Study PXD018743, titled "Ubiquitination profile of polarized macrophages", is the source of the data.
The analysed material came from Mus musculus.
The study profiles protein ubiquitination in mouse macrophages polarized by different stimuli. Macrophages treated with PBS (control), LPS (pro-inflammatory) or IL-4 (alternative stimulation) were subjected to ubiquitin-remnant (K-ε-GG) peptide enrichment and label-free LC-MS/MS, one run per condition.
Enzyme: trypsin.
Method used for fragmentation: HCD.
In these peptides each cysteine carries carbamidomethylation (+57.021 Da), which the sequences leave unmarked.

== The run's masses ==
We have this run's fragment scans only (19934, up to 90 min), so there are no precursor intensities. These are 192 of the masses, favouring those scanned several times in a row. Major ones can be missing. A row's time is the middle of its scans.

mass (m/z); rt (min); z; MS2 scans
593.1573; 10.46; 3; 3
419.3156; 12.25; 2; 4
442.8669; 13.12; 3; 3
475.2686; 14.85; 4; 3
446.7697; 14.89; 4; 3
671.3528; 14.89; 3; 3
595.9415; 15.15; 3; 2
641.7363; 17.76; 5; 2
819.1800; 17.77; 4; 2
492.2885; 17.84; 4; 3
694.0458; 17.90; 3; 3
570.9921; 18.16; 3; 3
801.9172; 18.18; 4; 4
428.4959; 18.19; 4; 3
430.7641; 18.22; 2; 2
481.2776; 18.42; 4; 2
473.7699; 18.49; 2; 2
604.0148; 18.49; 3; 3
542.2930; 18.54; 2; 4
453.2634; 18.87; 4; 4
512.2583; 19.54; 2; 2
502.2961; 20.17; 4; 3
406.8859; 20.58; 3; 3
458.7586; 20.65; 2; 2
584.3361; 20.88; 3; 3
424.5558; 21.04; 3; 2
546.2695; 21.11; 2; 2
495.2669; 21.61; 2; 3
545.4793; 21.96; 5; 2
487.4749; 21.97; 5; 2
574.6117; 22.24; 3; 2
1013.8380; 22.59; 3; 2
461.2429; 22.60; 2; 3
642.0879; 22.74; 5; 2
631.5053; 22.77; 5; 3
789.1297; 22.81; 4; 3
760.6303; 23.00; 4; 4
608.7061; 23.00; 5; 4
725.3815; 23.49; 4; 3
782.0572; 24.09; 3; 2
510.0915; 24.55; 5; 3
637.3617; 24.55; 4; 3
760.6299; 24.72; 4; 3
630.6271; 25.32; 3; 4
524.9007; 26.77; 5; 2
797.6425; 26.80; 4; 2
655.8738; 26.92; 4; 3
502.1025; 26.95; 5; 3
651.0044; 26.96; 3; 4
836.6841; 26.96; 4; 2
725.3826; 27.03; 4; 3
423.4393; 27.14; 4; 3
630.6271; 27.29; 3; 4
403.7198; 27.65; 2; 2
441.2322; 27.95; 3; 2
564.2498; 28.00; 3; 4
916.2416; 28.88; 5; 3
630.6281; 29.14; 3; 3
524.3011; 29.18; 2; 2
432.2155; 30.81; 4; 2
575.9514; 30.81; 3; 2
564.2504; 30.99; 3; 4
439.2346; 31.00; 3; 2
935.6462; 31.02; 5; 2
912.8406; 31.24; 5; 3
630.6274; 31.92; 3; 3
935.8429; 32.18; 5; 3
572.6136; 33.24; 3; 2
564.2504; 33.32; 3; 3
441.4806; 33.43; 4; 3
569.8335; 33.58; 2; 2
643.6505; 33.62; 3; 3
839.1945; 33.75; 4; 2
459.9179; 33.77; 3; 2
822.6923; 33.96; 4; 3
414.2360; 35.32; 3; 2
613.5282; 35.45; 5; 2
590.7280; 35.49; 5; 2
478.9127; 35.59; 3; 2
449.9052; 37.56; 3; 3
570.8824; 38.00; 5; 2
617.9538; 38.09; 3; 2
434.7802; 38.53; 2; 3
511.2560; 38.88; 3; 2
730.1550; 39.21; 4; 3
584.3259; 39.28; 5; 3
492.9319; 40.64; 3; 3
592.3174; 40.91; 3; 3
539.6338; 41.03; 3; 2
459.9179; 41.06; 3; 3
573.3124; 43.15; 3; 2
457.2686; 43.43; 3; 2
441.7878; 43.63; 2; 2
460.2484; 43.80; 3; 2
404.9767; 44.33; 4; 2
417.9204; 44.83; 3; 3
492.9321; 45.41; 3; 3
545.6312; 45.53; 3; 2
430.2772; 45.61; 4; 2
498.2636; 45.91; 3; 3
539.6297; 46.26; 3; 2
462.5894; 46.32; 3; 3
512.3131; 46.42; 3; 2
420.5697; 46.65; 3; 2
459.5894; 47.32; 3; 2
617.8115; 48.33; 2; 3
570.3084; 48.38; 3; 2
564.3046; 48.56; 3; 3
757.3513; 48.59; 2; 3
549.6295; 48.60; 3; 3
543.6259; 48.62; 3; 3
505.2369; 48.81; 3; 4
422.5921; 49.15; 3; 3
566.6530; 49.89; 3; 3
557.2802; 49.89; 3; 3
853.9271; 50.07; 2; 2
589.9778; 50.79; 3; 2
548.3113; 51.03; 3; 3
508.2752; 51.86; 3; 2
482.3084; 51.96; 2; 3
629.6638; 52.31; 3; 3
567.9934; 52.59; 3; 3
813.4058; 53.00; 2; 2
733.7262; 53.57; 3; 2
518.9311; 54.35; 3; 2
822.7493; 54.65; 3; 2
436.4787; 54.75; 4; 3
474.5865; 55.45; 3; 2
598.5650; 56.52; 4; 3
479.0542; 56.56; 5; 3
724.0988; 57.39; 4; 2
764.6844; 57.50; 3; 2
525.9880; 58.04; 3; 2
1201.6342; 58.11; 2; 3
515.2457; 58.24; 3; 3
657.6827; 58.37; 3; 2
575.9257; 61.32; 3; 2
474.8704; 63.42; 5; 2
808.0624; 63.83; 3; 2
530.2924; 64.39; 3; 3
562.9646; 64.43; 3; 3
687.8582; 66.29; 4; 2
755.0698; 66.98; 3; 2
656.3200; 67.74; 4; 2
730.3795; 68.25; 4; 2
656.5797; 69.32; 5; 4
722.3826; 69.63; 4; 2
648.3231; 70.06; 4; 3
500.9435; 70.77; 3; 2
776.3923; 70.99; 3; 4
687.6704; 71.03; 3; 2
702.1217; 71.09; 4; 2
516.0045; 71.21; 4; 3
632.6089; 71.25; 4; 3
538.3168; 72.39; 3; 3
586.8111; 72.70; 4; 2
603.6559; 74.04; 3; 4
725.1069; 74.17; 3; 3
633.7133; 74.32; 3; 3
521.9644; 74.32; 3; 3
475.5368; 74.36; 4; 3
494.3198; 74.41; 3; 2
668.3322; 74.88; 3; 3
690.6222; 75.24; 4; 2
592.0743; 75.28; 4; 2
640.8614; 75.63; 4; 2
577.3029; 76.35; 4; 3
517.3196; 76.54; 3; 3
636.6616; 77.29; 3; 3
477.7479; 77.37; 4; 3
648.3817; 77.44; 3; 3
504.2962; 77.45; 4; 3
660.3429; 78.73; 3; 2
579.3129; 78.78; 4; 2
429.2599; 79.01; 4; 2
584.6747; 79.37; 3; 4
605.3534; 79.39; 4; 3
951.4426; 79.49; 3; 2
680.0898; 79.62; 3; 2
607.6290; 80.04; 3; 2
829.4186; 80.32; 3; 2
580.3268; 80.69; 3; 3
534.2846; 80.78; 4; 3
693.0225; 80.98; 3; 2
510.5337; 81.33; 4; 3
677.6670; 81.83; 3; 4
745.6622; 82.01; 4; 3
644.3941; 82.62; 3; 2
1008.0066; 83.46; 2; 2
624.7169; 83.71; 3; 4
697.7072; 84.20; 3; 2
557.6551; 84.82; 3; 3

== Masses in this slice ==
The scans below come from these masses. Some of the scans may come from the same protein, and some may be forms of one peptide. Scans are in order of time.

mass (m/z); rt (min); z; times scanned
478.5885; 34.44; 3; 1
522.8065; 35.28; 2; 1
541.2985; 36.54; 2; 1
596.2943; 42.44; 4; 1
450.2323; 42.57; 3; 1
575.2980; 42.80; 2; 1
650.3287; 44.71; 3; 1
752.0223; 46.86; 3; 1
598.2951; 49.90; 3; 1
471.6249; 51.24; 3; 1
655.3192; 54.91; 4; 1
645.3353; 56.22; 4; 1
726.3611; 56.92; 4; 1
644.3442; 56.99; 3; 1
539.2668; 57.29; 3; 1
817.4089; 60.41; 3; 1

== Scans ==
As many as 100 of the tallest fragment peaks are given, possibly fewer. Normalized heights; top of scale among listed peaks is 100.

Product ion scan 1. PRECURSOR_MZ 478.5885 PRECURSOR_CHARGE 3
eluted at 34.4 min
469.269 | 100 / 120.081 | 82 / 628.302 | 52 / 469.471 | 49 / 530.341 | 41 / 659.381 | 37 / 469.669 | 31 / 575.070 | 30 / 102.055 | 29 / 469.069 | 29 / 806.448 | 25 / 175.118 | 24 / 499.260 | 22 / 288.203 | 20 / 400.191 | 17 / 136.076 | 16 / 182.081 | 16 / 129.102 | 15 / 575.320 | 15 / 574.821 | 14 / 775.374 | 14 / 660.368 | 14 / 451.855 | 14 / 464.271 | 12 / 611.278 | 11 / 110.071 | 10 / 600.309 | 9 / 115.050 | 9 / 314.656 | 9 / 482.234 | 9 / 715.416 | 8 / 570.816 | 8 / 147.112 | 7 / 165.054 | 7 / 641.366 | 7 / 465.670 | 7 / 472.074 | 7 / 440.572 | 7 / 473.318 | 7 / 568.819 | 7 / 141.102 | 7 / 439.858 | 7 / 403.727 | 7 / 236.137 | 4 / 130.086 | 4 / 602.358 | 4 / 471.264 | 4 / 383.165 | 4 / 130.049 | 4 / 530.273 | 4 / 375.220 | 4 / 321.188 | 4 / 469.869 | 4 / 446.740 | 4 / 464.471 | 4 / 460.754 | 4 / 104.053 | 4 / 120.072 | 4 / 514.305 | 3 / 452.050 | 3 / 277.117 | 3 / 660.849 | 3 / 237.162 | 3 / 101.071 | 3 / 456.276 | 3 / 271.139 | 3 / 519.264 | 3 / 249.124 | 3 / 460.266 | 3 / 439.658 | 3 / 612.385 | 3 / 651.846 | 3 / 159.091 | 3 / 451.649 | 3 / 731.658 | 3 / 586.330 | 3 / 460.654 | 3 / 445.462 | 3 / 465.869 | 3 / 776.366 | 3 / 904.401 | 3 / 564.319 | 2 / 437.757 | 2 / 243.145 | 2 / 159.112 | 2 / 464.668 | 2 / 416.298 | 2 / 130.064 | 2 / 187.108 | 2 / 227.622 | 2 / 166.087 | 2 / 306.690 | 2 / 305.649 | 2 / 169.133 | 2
First choice: QRDVEFEK(+114.04)IR
Confidence: 0.99
Protein: Activating signal cointegrator 1 complex subunit 3 (Ascc3, E9PZJ8)
Peak assignments: 101.071 -> a1 | 102.055 -> imm. E | 120.081 -> imm. F | 175.118 -> y1 | 288.203 -> y2 | 305.649 -> b5-H2O++ | 314.656 -> b5++ | 321.188 -> y4-H2O++ | 383.165 -> b3-NH3 | 400.191 -> b3 | 403.727 -> y5++ | 471.264 -> a4 | 482.234 -> b4-NH3 | 499.260 -> b4 | 530.341 -> y3 | 600.309 -> a5 | 611.278 -> b5-NH3 | 628.302 -> b5 | 641.366 -> y4-H2O | 659.381 -> y4 | 775.374 -> b6 | 806.448 -> y5 | 904.401 -> b7

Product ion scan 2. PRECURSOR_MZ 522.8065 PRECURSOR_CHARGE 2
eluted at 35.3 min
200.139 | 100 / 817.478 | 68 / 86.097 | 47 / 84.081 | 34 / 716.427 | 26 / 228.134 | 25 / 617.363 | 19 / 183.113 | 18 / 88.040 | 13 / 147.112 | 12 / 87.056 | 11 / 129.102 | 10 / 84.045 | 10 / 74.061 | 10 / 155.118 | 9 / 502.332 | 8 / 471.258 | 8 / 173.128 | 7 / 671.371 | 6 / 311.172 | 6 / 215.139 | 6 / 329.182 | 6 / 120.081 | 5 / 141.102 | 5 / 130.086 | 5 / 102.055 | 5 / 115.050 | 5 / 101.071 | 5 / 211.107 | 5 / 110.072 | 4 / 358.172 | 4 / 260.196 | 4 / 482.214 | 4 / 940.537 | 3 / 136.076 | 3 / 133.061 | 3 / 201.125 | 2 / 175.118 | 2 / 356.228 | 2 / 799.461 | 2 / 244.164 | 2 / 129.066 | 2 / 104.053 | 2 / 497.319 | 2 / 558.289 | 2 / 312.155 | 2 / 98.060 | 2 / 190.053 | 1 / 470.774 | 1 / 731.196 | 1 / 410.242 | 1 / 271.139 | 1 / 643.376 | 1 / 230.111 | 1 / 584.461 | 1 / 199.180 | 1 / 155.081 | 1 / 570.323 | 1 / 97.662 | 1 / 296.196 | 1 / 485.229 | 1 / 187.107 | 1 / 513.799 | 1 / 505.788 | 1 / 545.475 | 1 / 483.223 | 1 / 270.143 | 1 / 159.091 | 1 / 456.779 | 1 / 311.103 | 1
First choice: NLTVDK(+114.04)LK
Confidence: 0.99
Protein: Activating signal cointegrator 1 complex subunit 3 (Ascc3, E9PZJ8)
Peak assignments: 74.061 -> imm. T | 84.081 -> imm. K-NH3 | 86.097 -> imm. L/I | 87.056 -> a1 | 88.040 -> imm. D | 129.102 -> y1-H2O | 130.086 -> y1-NH3 | 147.112 -> y1 | 200.139 -> a2 | 211.107 -> b2-NH3 | 215.139 -> int. LT | 228.134 -> b2 | 260.196 -> y2 | 311.172 -> b3-H2O | 312.155 -> b3-NH3 | 329.182 -> b3 | 356.228 -> int. K(+114.04)L | 358.172 -> int. DK(+114.04) | 410.242 -> b4-H2O | 456.779 -> y7-H2O++ | 471.258 -> int. DK(+114.04)L | 502.332 -> y3 | 513.799 -> p-H2O++ | 558.289 -> int. TVDK(+114.04) | 570.323 -> int. VDK(+114.04)L | 617.363 -> y4 | 716.427 -> y5 | 799.461 -> y6-H2O | 817.478 -> y6

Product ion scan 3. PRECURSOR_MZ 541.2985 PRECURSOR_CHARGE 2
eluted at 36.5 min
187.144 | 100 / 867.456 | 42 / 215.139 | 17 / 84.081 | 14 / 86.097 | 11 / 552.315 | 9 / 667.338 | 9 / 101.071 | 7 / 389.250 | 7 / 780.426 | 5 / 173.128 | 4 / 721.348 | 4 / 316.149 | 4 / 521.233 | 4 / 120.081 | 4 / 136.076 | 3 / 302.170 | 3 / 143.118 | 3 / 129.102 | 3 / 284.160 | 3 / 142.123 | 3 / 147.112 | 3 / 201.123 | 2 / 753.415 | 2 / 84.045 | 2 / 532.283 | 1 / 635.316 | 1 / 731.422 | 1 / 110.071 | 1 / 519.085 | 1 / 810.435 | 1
First choice: TISLDYK(+114.04)K
Confidence: 0.99
Protein: Activating signal cointegrator 1 complex subunit 3 (Ascc3, E9PZJ8)
Peak assignments: 84.081 -> imm. K-NH3 | 86.097 -> imm. L/I | 129.102 -> y1-H2O | 136.076 -> imm. Y | 147.112 -> y1 | 173.128 -> int. IS-CO | 187.144 -> a2 | 201.123 -> int. IS | 215.139 -> b2 | 284.160 -> b3-H2O | 302.170 -> b3 | 316.149 -> int. SLD | 389.250 -> y2 | 521.233 -> int. DYK(+114.04) | 552.315 -> y3 | 667.338 -> y4 | 780.426 -> y5 | 867.456 -> y6

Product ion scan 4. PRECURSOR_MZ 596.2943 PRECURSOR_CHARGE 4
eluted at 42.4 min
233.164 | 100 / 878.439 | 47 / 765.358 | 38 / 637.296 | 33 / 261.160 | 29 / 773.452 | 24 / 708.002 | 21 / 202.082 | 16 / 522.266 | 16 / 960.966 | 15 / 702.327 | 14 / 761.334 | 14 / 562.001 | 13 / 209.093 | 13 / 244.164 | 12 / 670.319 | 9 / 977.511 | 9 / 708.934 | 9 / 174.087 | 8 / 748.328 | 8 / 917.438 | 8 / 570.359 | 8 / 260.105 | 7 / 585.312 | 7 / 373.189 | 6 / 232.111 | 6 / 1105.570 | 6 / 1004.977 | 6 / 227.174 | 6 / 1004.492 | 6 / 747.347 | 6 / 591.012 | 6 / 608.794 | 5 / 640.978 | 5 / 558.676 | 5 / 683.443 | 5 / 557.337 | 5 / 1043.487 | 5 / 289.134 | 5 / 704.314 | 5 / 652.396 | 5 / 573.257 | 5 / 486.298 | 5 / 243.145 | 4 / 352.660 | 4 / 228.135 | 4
First choice: FLNSSSDHK(+114.04)FQVLQDSCKK
Confidence: 0.99
Protein: Activating signal cointegrator 1 complex subunit 3 (Ascc3, E9PZJ8)
Peak assignments: 174.087 -> int. NS-CO | 202.082 -> int. NS | 228.135 -> int. LN | 233.164 -> a2 | 243.145 -> b2-H2O | 261.160 -> b2 | 289.134 -> int. CK | 522.266 -> y4 | 637.296 -> y5 | 640.978 -> y15+++ | 708.002 -> y17+++ | 747.347 -> y6-H2O | 748.328 -> y6-NH3 | 765.358 -> y6 | 878.439 -> y7 | 917.438 -> y14++ | 960.966 -> y15++ | 977.511 -> y8 | 1004.492 -> y16++ | 1105.570 -> y9

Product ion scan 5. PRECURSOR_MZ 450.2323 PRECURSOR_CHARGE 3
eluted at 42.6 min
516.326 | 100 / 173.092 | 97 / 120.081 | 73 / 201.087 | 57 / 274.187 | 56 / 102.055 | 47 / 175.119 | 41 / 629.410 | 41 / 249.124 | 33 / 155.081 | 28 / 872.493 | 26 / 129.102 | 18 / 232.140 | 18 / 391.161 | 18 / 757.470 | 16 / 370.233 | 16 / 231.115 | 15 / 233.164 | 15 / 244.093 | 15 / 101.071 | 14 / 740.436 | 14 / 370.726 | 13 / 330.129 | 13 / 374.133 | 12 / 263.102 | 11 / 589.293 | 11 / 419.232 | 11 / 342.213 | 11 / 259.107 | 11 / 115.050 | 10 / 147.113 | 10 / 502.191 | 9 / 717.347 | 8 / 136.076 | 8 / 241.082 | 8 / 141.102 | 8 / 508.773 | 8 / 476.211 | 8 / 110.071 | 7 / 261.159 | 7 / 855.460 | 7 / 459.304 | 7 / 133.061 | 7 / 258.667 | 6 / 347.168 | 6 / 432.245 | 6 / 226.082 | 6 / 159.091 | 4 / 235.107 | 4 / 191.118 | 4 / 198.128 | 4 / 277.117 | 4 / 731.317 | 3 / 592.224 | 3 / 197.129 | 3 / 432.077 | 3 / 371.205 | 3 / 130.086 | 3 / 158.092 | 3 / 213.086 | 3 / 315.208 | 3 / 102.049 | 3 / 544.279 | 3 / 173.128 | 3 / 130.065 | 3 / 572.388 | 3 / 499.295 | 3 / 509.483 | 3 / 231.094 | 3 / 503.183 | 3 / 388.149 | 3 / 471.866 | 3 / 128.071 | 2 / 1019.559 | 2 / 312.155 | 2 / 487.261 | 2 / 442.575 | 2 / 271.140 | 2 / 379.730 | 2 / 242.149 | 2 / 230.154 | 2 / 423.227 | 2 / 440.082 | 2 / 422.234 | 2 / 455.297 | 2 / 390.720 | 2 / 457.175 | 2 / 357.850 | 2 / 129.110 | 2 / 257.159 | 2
First choice: AEEFDQIK(+114.04)VR
Confidence: 0.99
Protein: Activating signal cointegrator 1 complex subunit 3 (Ascc3, E9PZJ8)
Peak assignments: 101.071 -> imm. Q | 102.055 -> imm. E | 120.081 -> imm. F | 158.092 -> y1-NH3 | 173.092 -> a2 | 175.119 -> y1 | 201.087 -> b2 | 235.107 -> int. FD-CO | 242.149 -> int. QI | 244.093 -> int. DQ | 249.124 -> int. EF-CO | 257.159 -> y2-NH3 | 258.667 -> y3++ | 259.107 -> int. EF-H2O | 263.102 -> int. FD | 274.187 -> y2 | 277.117 -> int. EF | 315.208 -> y4++ | 330.129 -> b3 | 342.213 -> int. K(+114.04)V | 370.726 -> y5-NH3++ | 391.161 -> int. FDQ | 455.297 -> int. IK(+114.04)V | 499.295 -> y3-NH3 | 516.326 -> y3 | 592.224 -> b5 | 629.410 -> y4 | 740.436 -> y5-NH3 | 757.470 -> y5 | 855.460 -> y6-NH3 | 872.493 -> y6 | 1019.559 -> y7

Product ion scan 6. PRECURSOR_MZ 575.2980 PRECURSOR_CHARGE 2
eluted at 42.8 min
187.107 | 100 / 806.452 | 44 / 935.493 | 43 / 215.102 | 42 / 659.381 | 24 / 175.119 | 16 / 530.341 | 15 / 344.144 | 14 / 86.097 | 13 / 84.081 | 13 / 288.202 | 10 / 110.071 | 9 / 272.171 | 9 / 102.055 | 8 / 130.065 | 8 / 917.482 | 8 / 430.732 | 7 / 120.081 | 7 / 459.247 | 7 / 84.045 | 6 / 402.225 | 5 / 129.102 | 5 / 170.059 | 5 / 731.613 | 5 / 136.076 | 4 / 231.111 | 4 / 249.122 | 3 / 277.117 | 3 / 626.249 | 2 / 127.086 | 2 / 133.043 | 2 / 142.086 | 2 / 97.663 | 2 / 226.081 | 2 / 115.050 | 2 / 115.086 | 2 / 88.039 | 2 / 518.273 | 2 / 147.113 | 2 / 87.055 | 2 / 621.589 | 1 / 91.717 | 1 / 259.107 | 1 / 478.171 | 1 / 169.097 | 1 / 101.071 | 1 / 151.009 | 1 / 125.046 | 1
Relative to scan 1, the neutral mass is about 284.16 Da lighter. Recurring here: scan 1's y1, y2, y3, y4 and y5. Moved by the same mass: that scan's b4 to 215.102 (b2 here), b5 to 344.144 (b3 here).
First choice: DVEFEK(+114.04)IR
Confidence: 0.99
Protein: Activating signal cointegrator 1 complex subunit 3 (Ascc3, E9PZJ8)
Peak assignments: 84.045 -> imm. E-H2O | 86.097 -> imm. L/I | 88.039 -> a1 | 102.055 -> imm. E | 120.081 -> imm. F | 175.119 -> y1 | 187.107 -> a2 | 215.102 -> b2 | 249.122 -> int. EF-CO | 259.107 -> int. EF-H2O | 277.117 -> int. EF | 288.202 -> y2 | 344.144 -> b3 | 459.247 -> y6-H2O++ | 530.341 -> y3 | 659.381 -> y4 | 806.452 -> y5 | 917.482 -> y6-H2O | 935.493 -> y6

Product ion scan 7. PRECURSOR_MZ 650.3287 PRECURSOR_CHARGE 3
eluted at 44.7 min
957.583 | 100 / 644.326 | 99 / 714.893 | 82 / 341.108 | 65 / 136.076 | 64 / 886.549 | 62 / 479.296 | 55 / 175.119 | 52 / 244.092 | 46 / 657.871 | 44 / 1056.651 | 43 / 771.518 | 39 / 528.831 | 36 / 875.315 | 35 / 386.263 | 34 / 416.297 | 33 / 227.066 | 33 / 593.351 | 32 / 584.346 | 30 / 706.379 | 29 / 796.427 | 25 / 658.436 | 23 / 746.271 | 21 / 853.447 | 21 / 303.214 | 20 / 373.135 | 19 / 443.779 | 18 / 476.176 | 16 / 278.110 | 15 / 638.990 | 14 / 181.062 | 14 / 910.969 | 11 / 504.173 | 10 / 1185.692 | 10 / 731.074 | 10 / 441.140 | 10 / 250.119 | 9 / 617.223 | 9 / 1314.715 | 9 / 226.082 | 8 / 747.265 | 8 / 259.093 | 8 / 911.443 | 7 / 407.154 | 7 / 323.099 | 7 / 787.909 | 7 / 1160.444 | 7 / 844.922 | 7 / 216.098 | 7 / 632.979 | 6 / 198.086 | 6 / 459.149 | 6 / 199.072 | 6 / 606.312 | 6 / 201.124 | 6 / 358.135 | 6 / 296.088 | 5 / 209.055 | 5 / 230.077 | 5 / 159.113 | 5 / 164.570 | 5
First choice: QDNYNEEVADLK(+114.04)LKR
Confidence: 0.99
Protein: Activating signal cointegrator 1 complex subunit 3 (Ascc3, E9PZJ8)
Peak assignments: 136.076 -> imm. Y | 175.119 -> y1 | 216.098 -> a2 | 226.082 -> b2-H2O | 227.066 -> b2-NH3 | 230.077 -> int. DN | 244.092 -> b2 | 259.093 -> int. EE | 303.214 -> y2 | 341.108 -> b3-NH3 | 358.135 -> b3 | 373.135 -> int. NEE | 386.263 -> y5++ | 407.154 -> int. YNE | 416.297 -> y3 | 443.779 -> y6++ | 479.296 -> y7++ | 504.173 -> b4-NH3 | 528.831 -> y8++ | 584.346 -> y9-H2O++ | 593.351 -> y9++ | 644.326 -> p-H2O+++ | 657.871 -> y10++ | 658.436 -> y4 | 706.379 -> y11-NH3++ | 714.893 -> y11++ | 746.271 -> b6-H2O | 747.265 -> b6-NH3 | 771.518 -> y5 | 787.909 -> y12-NH3++ | 796.427 -> y12++ | 853.447 -> y13++ | 875.315 -> b7-H2O | 886.549 -> y6 | 910.969 -> y14++ | 957.583 -> y7 | 1056.651 -> y8 | 1160.444 -> b10-H2O | 1185.692 -> y9

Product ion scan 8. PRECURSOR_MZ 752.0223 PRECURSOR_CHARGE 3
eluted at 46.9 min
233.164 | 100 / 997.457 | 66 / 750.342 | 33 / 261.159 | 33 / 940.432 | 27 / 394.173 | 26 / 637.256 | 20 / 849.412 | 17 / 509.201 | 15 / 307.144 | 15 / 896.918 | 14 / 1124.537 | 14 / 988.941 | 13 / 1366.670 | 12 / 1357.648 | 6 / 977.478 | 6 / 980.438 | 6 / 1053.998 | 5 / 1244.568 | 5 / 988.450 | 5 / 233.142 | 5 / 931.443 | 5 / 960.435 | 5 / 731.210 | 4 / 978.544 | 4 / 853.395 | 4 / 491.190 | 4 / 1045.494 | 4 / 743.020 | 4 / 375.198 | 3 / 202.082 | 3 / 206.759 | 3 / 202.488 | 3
Against scan 4, the neutral mass is about 128.10 Da lighter. Recurring here: that scan's b2. Moved by the same mass: that scan's y4 to 394.173 (y3 here), y5 to 509.201 (y4 here), y6 to 637.256 (y5 here), y7 to 750.342 (y6 here), y8 to 849.412 (y7 here).
First choice: FLNSSSDHK(+114.04)FQVLQDSCK
Confidence: 0.99
Protein: Activating signal cointegrator 1 complex subunit 3 (Ascc3, E9PZJ8)
Peak assignments: 202.082 -> int. NS | 233.164 -> a2 | 261.159 -> b2 | 307.144 -> y2 | 375.198 -> b3 | 394.173 -> y3 | 491.190 -> y4-H2O | 509.201 -> y4 | 637.256 -> y5 | 750.342 -> y6 | 849.412 -> y7 | 853.395 -> y13++ | 896.918 -> y14++ | 931.443 -> y15-H2O++ | 940.432 -> y15++ | 960.435 -> y8-NH3 | 977.478 -> y8 | 988.450 -> y16-H2O++ | 988.941 -> y16-NH3++ | 997.457 -> y16++ | 1053.998 -> y17++ | 1124.537 -> y9 | 1366.670 -> y10

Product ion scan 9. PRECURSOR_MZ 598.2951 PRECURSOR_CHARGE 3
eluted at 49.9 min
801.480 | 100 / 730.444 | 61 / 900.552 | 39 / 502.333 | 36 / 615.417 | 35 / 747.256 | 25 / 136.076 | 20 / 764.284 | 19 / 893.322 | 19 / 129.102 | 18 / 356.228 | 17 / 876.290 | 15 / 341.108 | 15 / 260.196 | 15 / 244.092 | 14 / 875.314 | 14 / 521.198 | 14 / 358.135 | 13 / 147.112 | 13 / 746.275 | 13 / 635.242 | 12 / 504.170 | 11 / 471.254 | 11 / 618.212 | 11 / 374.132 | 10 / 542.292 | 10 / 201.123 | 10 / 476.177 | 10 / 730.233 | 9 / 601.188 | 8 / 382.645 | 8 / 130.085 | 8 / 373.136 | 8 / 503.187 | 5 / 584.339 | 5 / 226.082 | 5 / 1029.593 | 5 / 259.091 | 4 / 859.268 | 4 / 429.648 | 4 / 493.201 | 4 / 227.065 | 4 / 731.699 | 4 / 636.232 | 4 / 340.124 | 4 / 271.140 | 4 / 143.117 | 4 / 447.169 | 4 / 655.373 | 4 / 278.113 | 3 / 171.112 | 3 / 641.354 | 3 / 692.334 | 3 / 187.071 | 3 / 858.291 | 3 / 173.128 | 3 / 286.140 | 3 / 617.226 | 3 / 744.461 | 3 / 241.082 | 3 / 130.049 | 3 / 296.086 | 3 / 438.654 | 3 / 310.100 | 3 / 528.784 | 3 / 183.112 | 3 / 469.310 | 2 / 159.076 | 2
Compared with scan 7, this peptide measures about 156.10 Da lighter. Shared peaks include that scan's b2 and b3. Moved by the same mass: scan 7's y2 to 147.112 (y1 here), y3 to 260.196 (y2 here), y4 to 502.333 (y3 here), y5 to 615.417 (y4 here), y6 to 730.444 (y5 here).
First choice: QDNYNEEVADLK(+114.04)LK
Confidence: 0.99
Protein: Activating signal cointegrator 1 complex subunit 3 (Ascc3, E9PZJ8)
Peak assignments: 129.102 -> y1-H2O | 130.085 -> y1-NH3 | 136.076 -> imm. Y | 143.117 -> int. VA-CO | 147.112 -> y1 | 159.076 -> int. AD-CO | 171.112 -> int. VA | 187.071 -> int. AD | 226.082 -> b2-H2O | 227.065 -> b2-NH3 | 241.082 -> int. EE-H2O | 244.092 -> b2 | 259.091 -> int. EE | 260.196 -> y2 | 278.113 -> int. NY | 286.140 -> int. VAD | 340.124 -> b3-H2O | 341.108 -> b3-NH3 | 356.228 -> int. LK(+114.04) | 358.135 -> b3 | 373.136 -> int. NEE | 469.310 -> int. LK(+114.04)L | 471.254 -> int. DLK(+114.04) | 493.201 -> a4 | 502.333 -> y3 | 503.187 -> b4-H2O | 504.170 -> b4-NH3 | 521.198 -> b4 | 542.292 -> int. ADLK(+114.04) | 584.339 -> int. DLK(+114.04)L | 615.417 -> y4 | 617.226 -> b5-H2O | 618.212 -> b5-NH3 | 635.242 -> b5 | 730.444 -> y5 | 746.275 -> b6-H2O | 747.256 -> b6-NH3 | 764.284 -> b6 | 801.480 -> y6 | 875.314 -> b7-H2O | 876.290 -> b7-NH3 | 893.322 -> b7 | 900.552 -> y7 | 1029.593 -> y8

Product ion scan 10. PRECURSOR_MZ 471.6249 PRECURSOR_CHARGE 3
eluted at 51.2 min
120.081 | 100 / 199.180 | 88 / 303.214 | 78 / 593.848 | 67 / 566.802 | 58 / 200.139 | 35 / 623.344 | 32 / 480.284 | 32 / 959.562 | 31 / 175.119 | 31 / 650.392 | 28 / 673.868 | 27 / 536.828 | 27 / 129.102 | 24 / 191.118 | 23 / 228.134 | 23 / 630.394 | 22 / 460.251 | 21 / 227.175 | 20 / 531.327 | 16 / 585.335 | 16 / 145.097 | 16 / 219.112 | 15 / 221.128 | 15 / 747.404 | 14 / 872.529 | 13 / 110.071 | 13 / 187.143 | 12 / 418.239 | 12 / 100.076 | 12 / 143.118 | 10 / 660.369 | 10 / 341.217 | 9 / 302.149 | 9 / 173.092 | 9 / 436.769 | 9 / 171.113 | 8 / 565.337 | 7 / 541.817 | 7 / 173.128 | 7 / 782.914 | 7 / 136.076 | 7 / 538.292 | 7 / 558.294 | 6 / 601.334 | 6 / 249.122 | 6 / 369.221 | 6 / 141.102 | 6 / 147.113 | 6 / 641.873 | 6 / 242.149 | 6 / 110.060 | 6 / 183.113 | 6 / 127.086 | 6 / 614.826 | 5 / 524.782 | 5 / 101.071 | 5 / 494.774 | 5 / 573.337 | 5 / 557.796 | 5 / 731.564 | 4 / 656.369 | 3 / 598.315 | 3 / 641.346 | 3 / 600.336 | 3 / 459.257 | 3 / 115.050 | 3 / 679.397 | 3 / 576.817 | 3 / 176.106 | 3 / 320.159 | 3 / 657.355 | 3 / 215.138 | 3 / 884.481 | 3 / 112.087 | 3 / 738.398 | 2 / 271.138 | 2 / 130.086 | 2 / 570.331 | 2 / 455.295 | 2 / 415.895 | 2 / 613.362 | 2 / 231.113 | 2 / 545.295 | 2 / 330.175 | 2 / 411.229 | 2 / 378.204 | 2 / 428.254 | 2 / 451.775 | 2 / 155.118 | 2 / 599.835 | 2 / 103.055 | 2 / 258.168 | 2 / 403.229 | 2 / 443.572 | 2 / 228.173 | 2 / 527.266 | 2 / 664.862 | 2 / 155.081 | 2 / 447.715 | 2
First choice: LLNLSK(+114.04)VIDKR
Confidence: 0.99
Protein: Activating signal cointegrator 1 complex subunit 3 (Ascc3, E9PZJ8)
Peak assignments: 112.087 -> imm. R-NH3 | 175.119 -> y1 | 199.180 -> a2 | 200.139 -> int. LN-CO | 227.175 -> b2 | 228.134 -> int. LN | 303.214 -> y2 | 330.175 -> int. SK(+114.04) | 341.217 -> b3 | 418.239 -> y3 | 428.254 -> y6-NH3++ | 436.769 -> y6++ | 455.295 -> int. K(+114.04)VI | 480.284 -> y7++ | 531.327 -> y4 | 536.828 -> y8++ | 585.335 -> y9-NH3++ | 593.848 -> y9++ | 613.362 -> y5-NH3 | 630.394 -> y5 | 641.873 -> y10-NH3++ | 650.392 -> y10++ | 872.529 -> y6 | 959.562 -> y7

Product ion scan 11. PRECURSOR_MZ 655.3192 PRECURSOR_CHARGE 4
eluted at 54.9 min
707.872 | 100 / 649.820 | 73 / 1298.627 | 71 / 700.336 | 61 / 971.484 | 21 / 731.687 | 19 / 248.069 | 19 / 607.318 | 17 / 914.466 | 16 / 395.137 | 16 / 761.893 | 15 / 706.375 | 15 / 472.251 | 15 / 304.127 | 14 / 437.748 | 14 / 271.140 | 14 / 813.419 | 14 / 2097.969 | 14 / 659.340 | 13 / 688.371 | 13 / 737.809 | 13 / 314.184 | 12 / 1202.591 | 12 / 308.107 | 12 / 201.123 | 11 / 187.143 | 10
First choice: AK(+114.04)NSGQISCFLPTEGPEYGHALK
Confidence: 0.90
Protein: Activating signal cointegrator 1 complex subunit 3 (Ascc3, E9PZJ8)
Peak assignments: 201.123 -> int. IS | 248.069 -> int. SC | 308.107 -> int. CF | 314.184 -> b2 | 395.137 -> int. SCF | 649.820 -> y12++ | 688.371 -> y6 | 700.336 -> b6 | 706.375 -> y13++ | 813.419 -> b7 | 914.466 -> y8 | 971.484 -> y9 | 1298.627 -> y12

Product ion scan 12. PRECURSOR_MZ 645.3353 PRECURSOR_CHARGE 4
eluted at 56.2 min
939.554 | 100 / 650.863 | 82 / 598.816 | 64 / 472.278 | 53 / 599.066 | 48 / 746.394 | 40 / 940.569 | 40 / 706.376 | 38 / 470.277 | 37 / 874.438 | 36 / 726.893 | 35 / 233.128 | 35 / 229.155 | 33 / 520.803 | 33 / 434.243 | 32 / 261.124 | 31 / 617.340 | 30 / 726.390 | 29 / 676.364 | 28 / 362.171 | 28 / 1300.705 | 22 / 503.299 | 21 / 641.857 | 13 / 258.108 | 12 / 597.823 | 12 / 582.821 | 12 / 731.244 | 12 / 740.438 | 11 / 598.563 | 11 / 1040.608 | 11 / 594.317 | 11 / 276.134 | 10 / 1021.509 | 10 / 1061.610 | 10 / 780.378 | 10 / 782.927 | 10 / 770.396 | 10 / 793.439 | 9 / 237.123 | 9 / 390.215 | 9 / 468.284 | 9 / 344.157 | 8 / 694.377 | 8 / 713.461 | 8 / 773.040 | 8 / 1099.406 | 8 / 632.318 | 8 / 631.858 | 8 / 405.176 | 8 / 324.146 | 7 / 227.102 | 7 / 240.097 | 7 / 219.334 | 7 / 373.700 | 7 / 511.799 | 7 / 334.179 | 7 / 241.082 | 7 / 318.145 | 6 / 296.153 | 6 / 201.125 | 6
First choice: K(+114.04)FLNEQFQEPYTPELKPVEK
Confidence: 0.99
Protein: Activating signal cointegrator 1 complex subunit 3 (Ascc3, E9PZJ8)
Peak assignments: 227.102 -> int. EP | 233.128 -> int. PY-CO | 240.097 -> int. EQ-H2O | 258.108 -> int. EQ | 261.124 -> int. PY | 276.134 -> int. QF | 362.171 -> int. PYT | 373.700 -> b5++ | 390.215 -> b2 | 405.176 -> int. EQF | 434.243 -> y11+++ | 468.284 -> int. PELK | 470.277 -> y8++ | 472.278 -> y4 | 503.299 -> b3 | 511.799 -> y9-H2O++ | 520.803 -> y9++ | 617.340 -> b4 | 641.857 -> y11-H2O++ | 650.863 -> y11++ | 706.376 -> y12-H2O++ | 713.461 -> y6 | 746.394 -> b5 | 770.396 -> y13-H2O++ | 874.438 -> b6 | 939.554 -> y8 | 1021.509 -> b7 | 1040.608 -> y9 | 1300.705 -> y11

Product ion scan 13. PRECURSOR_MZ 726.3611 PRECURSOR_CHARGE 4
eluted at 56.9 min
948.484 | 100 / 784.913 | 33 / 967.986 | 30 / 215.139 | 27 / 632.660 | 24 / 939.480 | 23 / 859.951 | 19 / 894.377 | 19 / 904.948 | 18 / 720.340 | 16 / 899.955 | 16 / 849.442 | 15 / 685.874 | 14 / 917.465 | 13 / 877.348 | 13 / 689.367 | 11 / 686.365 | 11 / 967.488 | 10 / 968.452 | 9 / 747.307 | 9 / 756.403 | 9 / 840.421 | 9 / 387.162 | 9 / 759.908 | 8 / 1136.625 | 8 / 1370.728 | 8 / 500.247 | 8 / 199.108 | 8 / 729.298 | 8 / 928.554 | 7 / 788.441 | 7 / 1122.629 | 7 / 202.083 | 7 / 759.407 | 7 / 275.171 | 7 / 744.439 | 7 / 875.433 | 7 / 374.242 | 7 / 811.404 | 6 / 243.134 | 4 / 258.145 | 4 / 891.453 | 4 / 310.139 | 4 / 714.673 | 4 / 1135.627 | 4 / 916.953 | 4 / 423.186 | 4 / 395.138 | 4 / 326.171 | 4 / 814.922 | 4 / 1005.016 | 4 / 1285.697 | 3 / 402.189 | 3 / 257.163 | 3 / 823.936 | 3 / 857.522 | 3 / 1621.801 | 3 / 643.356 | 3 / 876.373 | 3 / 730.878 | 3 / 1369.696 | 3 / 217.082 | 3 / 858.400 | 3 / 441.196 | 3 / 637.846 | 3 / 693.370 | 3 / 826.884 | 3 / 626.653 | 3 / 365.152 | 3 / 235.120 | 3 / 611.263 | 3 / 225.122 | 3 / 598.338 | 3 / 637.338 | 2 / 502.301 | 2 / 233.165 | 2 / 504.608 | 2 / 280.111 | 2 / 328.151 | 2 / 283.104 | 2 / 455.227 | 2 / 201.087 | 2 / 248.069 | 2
First choice: NSGQISCFLPTEGPEYGHALK(+114.04)QVQK
Confidence: 0.99
Protein: Activating signal cointegrator 1 complex subunit 3 (Ascc3, E9PZJ8)
Peak assignments: 199.108 -> int. PT | 202.083 -> b2 | 248.069 -> int. SC | 257.163 -> y2-H2O | 258.145 -> y2-NH3 | 275.171 -> y2 | 310.139 -> int. PTE-H2O | 328.151 -> int. PTE | 374.242 -> y3 | 387.162 -> b4 | 395.138 -> int. SCF | 500.247 -> b5 | 502.301 -> y4 | 504.608 -> y12+++ | 611.263 -> int. PTEGPE | 632.660 -> y16+++ | 643.356 -> y10++ | 729.298 -> b7-H2O | 744.439 -> y5 | 747.307 -> b7 | 756.403 -> y12++ | 784.913 -> y13++ | 840.421 -> y14-H2O++ | 849.442 -> y14++ | 857.522 -> y6 | 876.373 -> b8-H2O | 877.348 -> b8-NH3 | 891.453 -> y15-NH3++ | 894.377 -> b8 | 899.955 -> y15++ | 928.554 -> y7 | 939.480 -> y16-H2O++ | 948.484 -> y16++ | 1005.016 -> y17++ | 1122.629 -> y9 | 1285.697 -> y10

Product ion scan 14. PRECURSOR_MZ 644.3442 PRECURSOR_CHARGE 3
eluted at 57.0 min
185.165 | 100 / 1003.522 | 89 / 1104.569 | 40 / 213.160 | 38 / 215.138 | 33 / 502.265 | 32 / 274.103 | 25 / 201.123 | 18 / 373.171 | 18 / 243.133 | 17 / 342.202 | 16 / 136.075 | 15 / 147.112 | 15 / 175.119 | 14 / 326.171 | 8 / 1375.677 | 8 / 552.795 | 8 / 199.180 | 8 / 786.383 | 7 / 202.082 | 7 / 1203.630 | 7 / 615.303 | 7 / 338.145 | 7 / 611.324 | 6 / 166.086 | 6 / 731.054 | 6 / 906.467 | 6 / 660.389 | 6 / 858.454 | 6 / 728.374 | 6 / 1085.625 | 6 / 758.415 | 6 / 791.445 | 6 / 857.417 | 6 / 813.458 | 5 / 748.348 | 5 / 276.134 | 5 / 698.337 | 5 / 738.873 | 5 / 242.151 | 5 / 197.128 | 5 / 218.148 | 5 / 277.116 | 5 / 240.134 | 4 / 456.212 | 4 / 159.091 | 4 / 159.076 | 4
First choice: VIELTGDVTPDMK(+114.04)SIAK
Confidence: 0.99
Protein: Activating signal cointegrator 1 complex subunit 3 (Ascc3, E9PZJ8)
Peak assignments: 147.112 -> y1 | 159.076 -> int. TG | 185.165 -> a2 | 197.128 -> int. LT-H2O | 201.123 -> y2-NH3 | 213.160 -> b2 | 215.138 -> int. LT | 218.148 -> y2 | 243.133 -> int. IE | 274.103 -> int. TGD | 342.202 -> b3 | 373.171 -> int. TGDV | 502.265 -> y8++ | 552.795 -> y9++ | 611.324 -> y16+++ | 728.374 -> b7 | 738.873 -> y13++ | 786.383 -> int. PDMK(+114.04)SI | 791.445 -> y6 | 906.467 -> y7 | 1003.522 -> y8 | 1104.569 -> y9 | 1203.630 -> y10 | 1375.677 -> y12

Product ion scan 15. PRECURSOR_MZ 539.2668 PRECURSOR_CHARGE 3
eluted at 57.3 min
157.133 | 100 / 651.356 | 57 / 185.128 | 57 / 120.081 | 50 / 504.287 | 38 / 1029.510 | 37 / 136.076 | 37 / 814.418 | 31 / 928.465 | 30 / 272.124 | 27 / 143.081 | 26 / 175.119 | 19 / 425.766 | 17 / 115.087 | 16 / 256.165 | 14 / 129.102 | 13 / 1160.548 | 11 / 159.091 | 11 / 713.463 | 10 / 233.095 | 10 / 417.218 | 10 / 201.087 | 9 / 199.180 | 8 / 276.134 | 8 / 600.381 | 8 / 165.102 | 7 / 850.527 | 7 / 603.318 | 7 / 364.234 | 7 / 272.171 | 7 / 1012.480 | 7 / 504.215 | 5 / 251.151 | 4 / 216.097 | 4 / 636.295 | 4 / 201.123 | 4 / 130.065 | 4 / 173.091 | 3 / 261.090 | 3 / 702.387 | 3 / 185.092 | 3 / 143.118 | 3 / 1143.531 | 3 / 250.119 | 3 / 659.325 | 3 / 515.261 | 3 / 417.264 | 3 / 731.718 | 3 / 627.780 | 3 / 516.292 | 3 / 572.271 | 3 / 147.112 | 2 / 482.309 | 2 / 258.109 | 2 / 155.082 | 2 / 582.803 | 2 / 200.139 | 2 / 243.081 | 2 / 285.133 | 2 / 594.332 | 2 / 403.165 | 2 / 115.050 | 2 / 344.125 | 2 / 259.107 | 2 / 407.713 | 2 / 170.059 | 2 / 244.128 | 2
First choice: ALAAEMTNYFSK(+114.04)R
Confidence: 0.99
Protein: Activating signal cointegrator 1 complex subunit 3 (Ascc3, E9PZJ8)
Peak assignments: 115.087 -> int. AA-CO | 120.081 -> imm. F | 136.076 -> imm. Y | 143.081 -> int. AA | 157.133 -> a2 | 173.091 -> int. AE-CO | 175.119 -> y1 | 185.128 -> b2 | 201.087 -> int. AE | 216.097 -> int. TN | 233.095 -> int. MT | 243.081 -> int. EM-H2O | 256.165 -> b3 | 261.090 -> int. EM | 272.124 -> int. AAE | 403.165 -> int. AAEM | 407.713 -> y5++ | 504.287 -> y3 | 515.261 -> y7++ | 572.271 -> y8-NH3++ | 636.295 -> y9-H2O++ | 651.356 -> y4 | 814.418 -> y5 | 928.465 -> y6 | 1012.480 -> y7-NH3 | 1029.510 -> y7 | 1143.531 -> y8-NH3 | 1160.548 -> y8

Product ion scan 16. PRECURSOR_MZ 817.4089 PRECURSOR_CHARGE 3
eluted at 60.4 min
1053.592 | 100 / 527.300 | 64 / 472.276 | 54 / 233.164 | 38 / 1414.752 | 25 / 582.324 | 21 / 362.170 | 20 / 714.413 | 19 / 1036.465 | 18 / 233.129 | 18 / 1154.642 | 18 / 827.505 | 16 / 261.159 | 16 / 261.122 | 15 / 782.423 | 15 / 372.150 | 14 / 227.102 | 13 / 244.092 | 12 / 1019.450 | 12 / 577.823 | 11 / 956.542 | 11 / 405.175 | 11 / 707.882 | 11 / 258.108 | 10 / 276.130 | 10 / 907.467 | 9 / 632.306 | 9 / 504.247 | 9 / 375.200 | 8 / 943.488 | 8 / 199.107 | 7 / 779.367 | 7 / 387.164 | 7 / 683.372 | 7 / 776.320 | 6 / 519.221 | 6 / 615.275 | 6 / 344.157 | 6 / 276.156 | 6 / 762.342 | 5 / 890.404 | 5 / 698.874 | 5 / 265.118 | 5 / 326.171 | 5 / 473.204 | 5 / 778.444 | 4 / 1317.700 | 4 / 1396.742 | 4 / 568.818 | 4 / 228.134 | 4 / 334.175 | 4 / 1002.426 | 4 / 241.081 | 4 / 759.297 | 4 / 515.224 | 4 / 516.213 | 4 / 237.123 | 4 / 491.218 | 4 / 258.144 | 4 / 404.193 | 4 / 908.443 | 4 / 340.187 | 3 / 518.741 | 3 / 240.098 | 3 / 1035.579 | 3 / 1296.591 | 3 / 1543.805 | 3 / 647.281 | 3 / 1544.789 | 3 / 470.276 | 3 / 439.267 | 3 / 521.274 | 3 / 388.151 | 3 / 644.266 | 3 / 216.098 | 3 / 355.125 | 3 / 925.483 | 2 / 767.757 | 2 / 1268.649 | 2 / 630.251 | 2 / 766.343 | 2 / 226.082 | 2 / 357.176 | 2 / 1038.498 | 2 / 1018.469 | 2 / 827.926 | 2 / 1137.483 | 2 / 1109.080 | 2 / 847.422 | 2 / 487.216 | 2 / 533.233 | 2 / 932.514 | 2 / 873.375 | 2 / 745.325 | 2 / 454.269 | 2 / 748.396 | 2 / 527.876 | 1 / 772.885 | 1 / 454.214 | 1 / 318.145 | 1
First choice: FLNEQFQEPYTPELK(+114.04)PVEK
Confidence: 0.99
Protein: Activating signal cointegrator 1 complex subunit 3 (Ascc3, E9PZJ8)
Peak assignments: 199.107 -> int. TP | 216.098 -> int. NE-CO | 226.082 -> int. NE-H2O | 227.102 -> int. EP | 228.134 -> int. LN | 233.129 -> int. PY-CO | 233.164 -> a2 | 237.123 -> int. YT-CO | 240.098 -> int. EQ-H2O | 244.092 -> int. NE | 258.108 -> int. EQ | 258.144 -> y2-H2O | 261.122 -> int. PY | 261.159 -> b2 | 265.118 -> int. YT | 276.156 -> y2 | 326.171 -> int. PVE | 340.187 -> int. PEL | 344.157 -> int. PYT-H2O | 357.176 -> int. LNE | 362.170 -> int. PYT | 372.150 -> int. NEQ | 375.200 -> b3 | 387.164 -> int. EQF-H2O | 404.193 -> int. QFQ | 405.175 -> int. EQF | 439.267 -> int. K(+114.04)PV | 454.269 -> y4-H2O | 472.276 -> y4 | 487.216 -> b4-NH3 | 504.247 -> b4 | 519.221 -> int. NEQF | 527.300 -> y8++ | 533.233 -> int. EQFQ | 568.818 -> y9-H2O++ | 577.823 -> y9++ | 582.324 -> int. PELK(+114.04) | 615.275 -> b5-NH3 | 632.306 -> b5 | 698.874 -> y11-H2O++ | 707.882 -> y11++ | 714.413 -> y5 | 762.342 -> b6-NH3 | 778.444 -> int. PELK(+114.04)PV | 779.367 -> b6 | 827.505 -> y6 | 827.926 -> y13-NH3++ | 890.404 -> b7-NH3 | 956.542 -> y7 | 1018.469 -> b8-H2O | 1019.450 -> b8-NH3 | 1035.579 -> y8-H2O | 1036.465 -> b8 | 1038.498 -> b16++ | 1053.592 -> y8 | 1154.642 -> y9 | 1296.591 -> b10 | 1317.700 -> y10 | 1396.742 -> y11-H2O | 1414.752 -> y11 | 1543.805 -> y12

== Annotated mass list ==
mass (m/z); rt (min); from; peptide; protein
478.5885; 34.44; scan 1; QRDVEFEK(+114.04)IR; Ascc3
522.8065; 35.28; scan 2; NLTVDK(+114.04)LK; Ascc3
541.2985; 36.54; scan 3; TISLDYK(+114.04)K; Ascc3
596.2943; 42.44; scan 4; FLNSSSDHK(+114.04)FQVLQDSCKK; Ascc3
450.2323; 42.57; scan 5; AEEFDQIK(+114.04)VR; Ascc3
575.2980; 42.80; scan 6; DVEFEK(+114.04)IR; Ascc3
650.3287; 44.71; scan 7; QDNYNEEVADLK(+114.04)LKR; Ascc3
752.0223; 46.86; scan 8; FLNSSSDHK(+114.04)FQVLQDSCK; Ascc3
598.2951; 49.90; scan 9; QDNYNEEVADLK(+114.04)LK; Ascc3
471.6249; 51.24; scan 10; LLNLSK(+114.04)VIDKR; Ascc3
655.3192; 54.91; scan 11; AK(+114.04)NSGQISCFLPTEGPEYGHALK; Ascc3
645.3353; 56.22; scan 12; K(+114.04)FLNEQFQEPYTPELKPVEK; Ascc3
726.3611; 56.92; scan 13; NSGQISCFLPTEGPEYGHALK(+114.04)QVQK; Ascc3
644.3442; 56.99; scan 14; VIELTGDVTPDMK(+114.04)SIAK; Ascc3
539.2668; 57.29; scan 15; ALAAEMTNYFSK(+114.04)R; Ascc3
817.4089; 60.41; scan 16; FLNEQFQEPYTPELK(+114.04)PVEK; Ascc3

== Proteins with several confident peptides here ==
- Scans 1, 2, 3, 4, 5, 6, 7, 8, 9, 10, 11, 12, 13, 14, 15 and 16: 16 peptides of Activating signal cointegrator 1 complex subunit 3 (Ascc3, E9PZJ8). These scans cover residues 19-33, 191-217, 294-312, 393-402, 542-554, 740-766, 1019-1028, 1110-1120, 1146-1153 and 1405-1421 of its 2198 residues.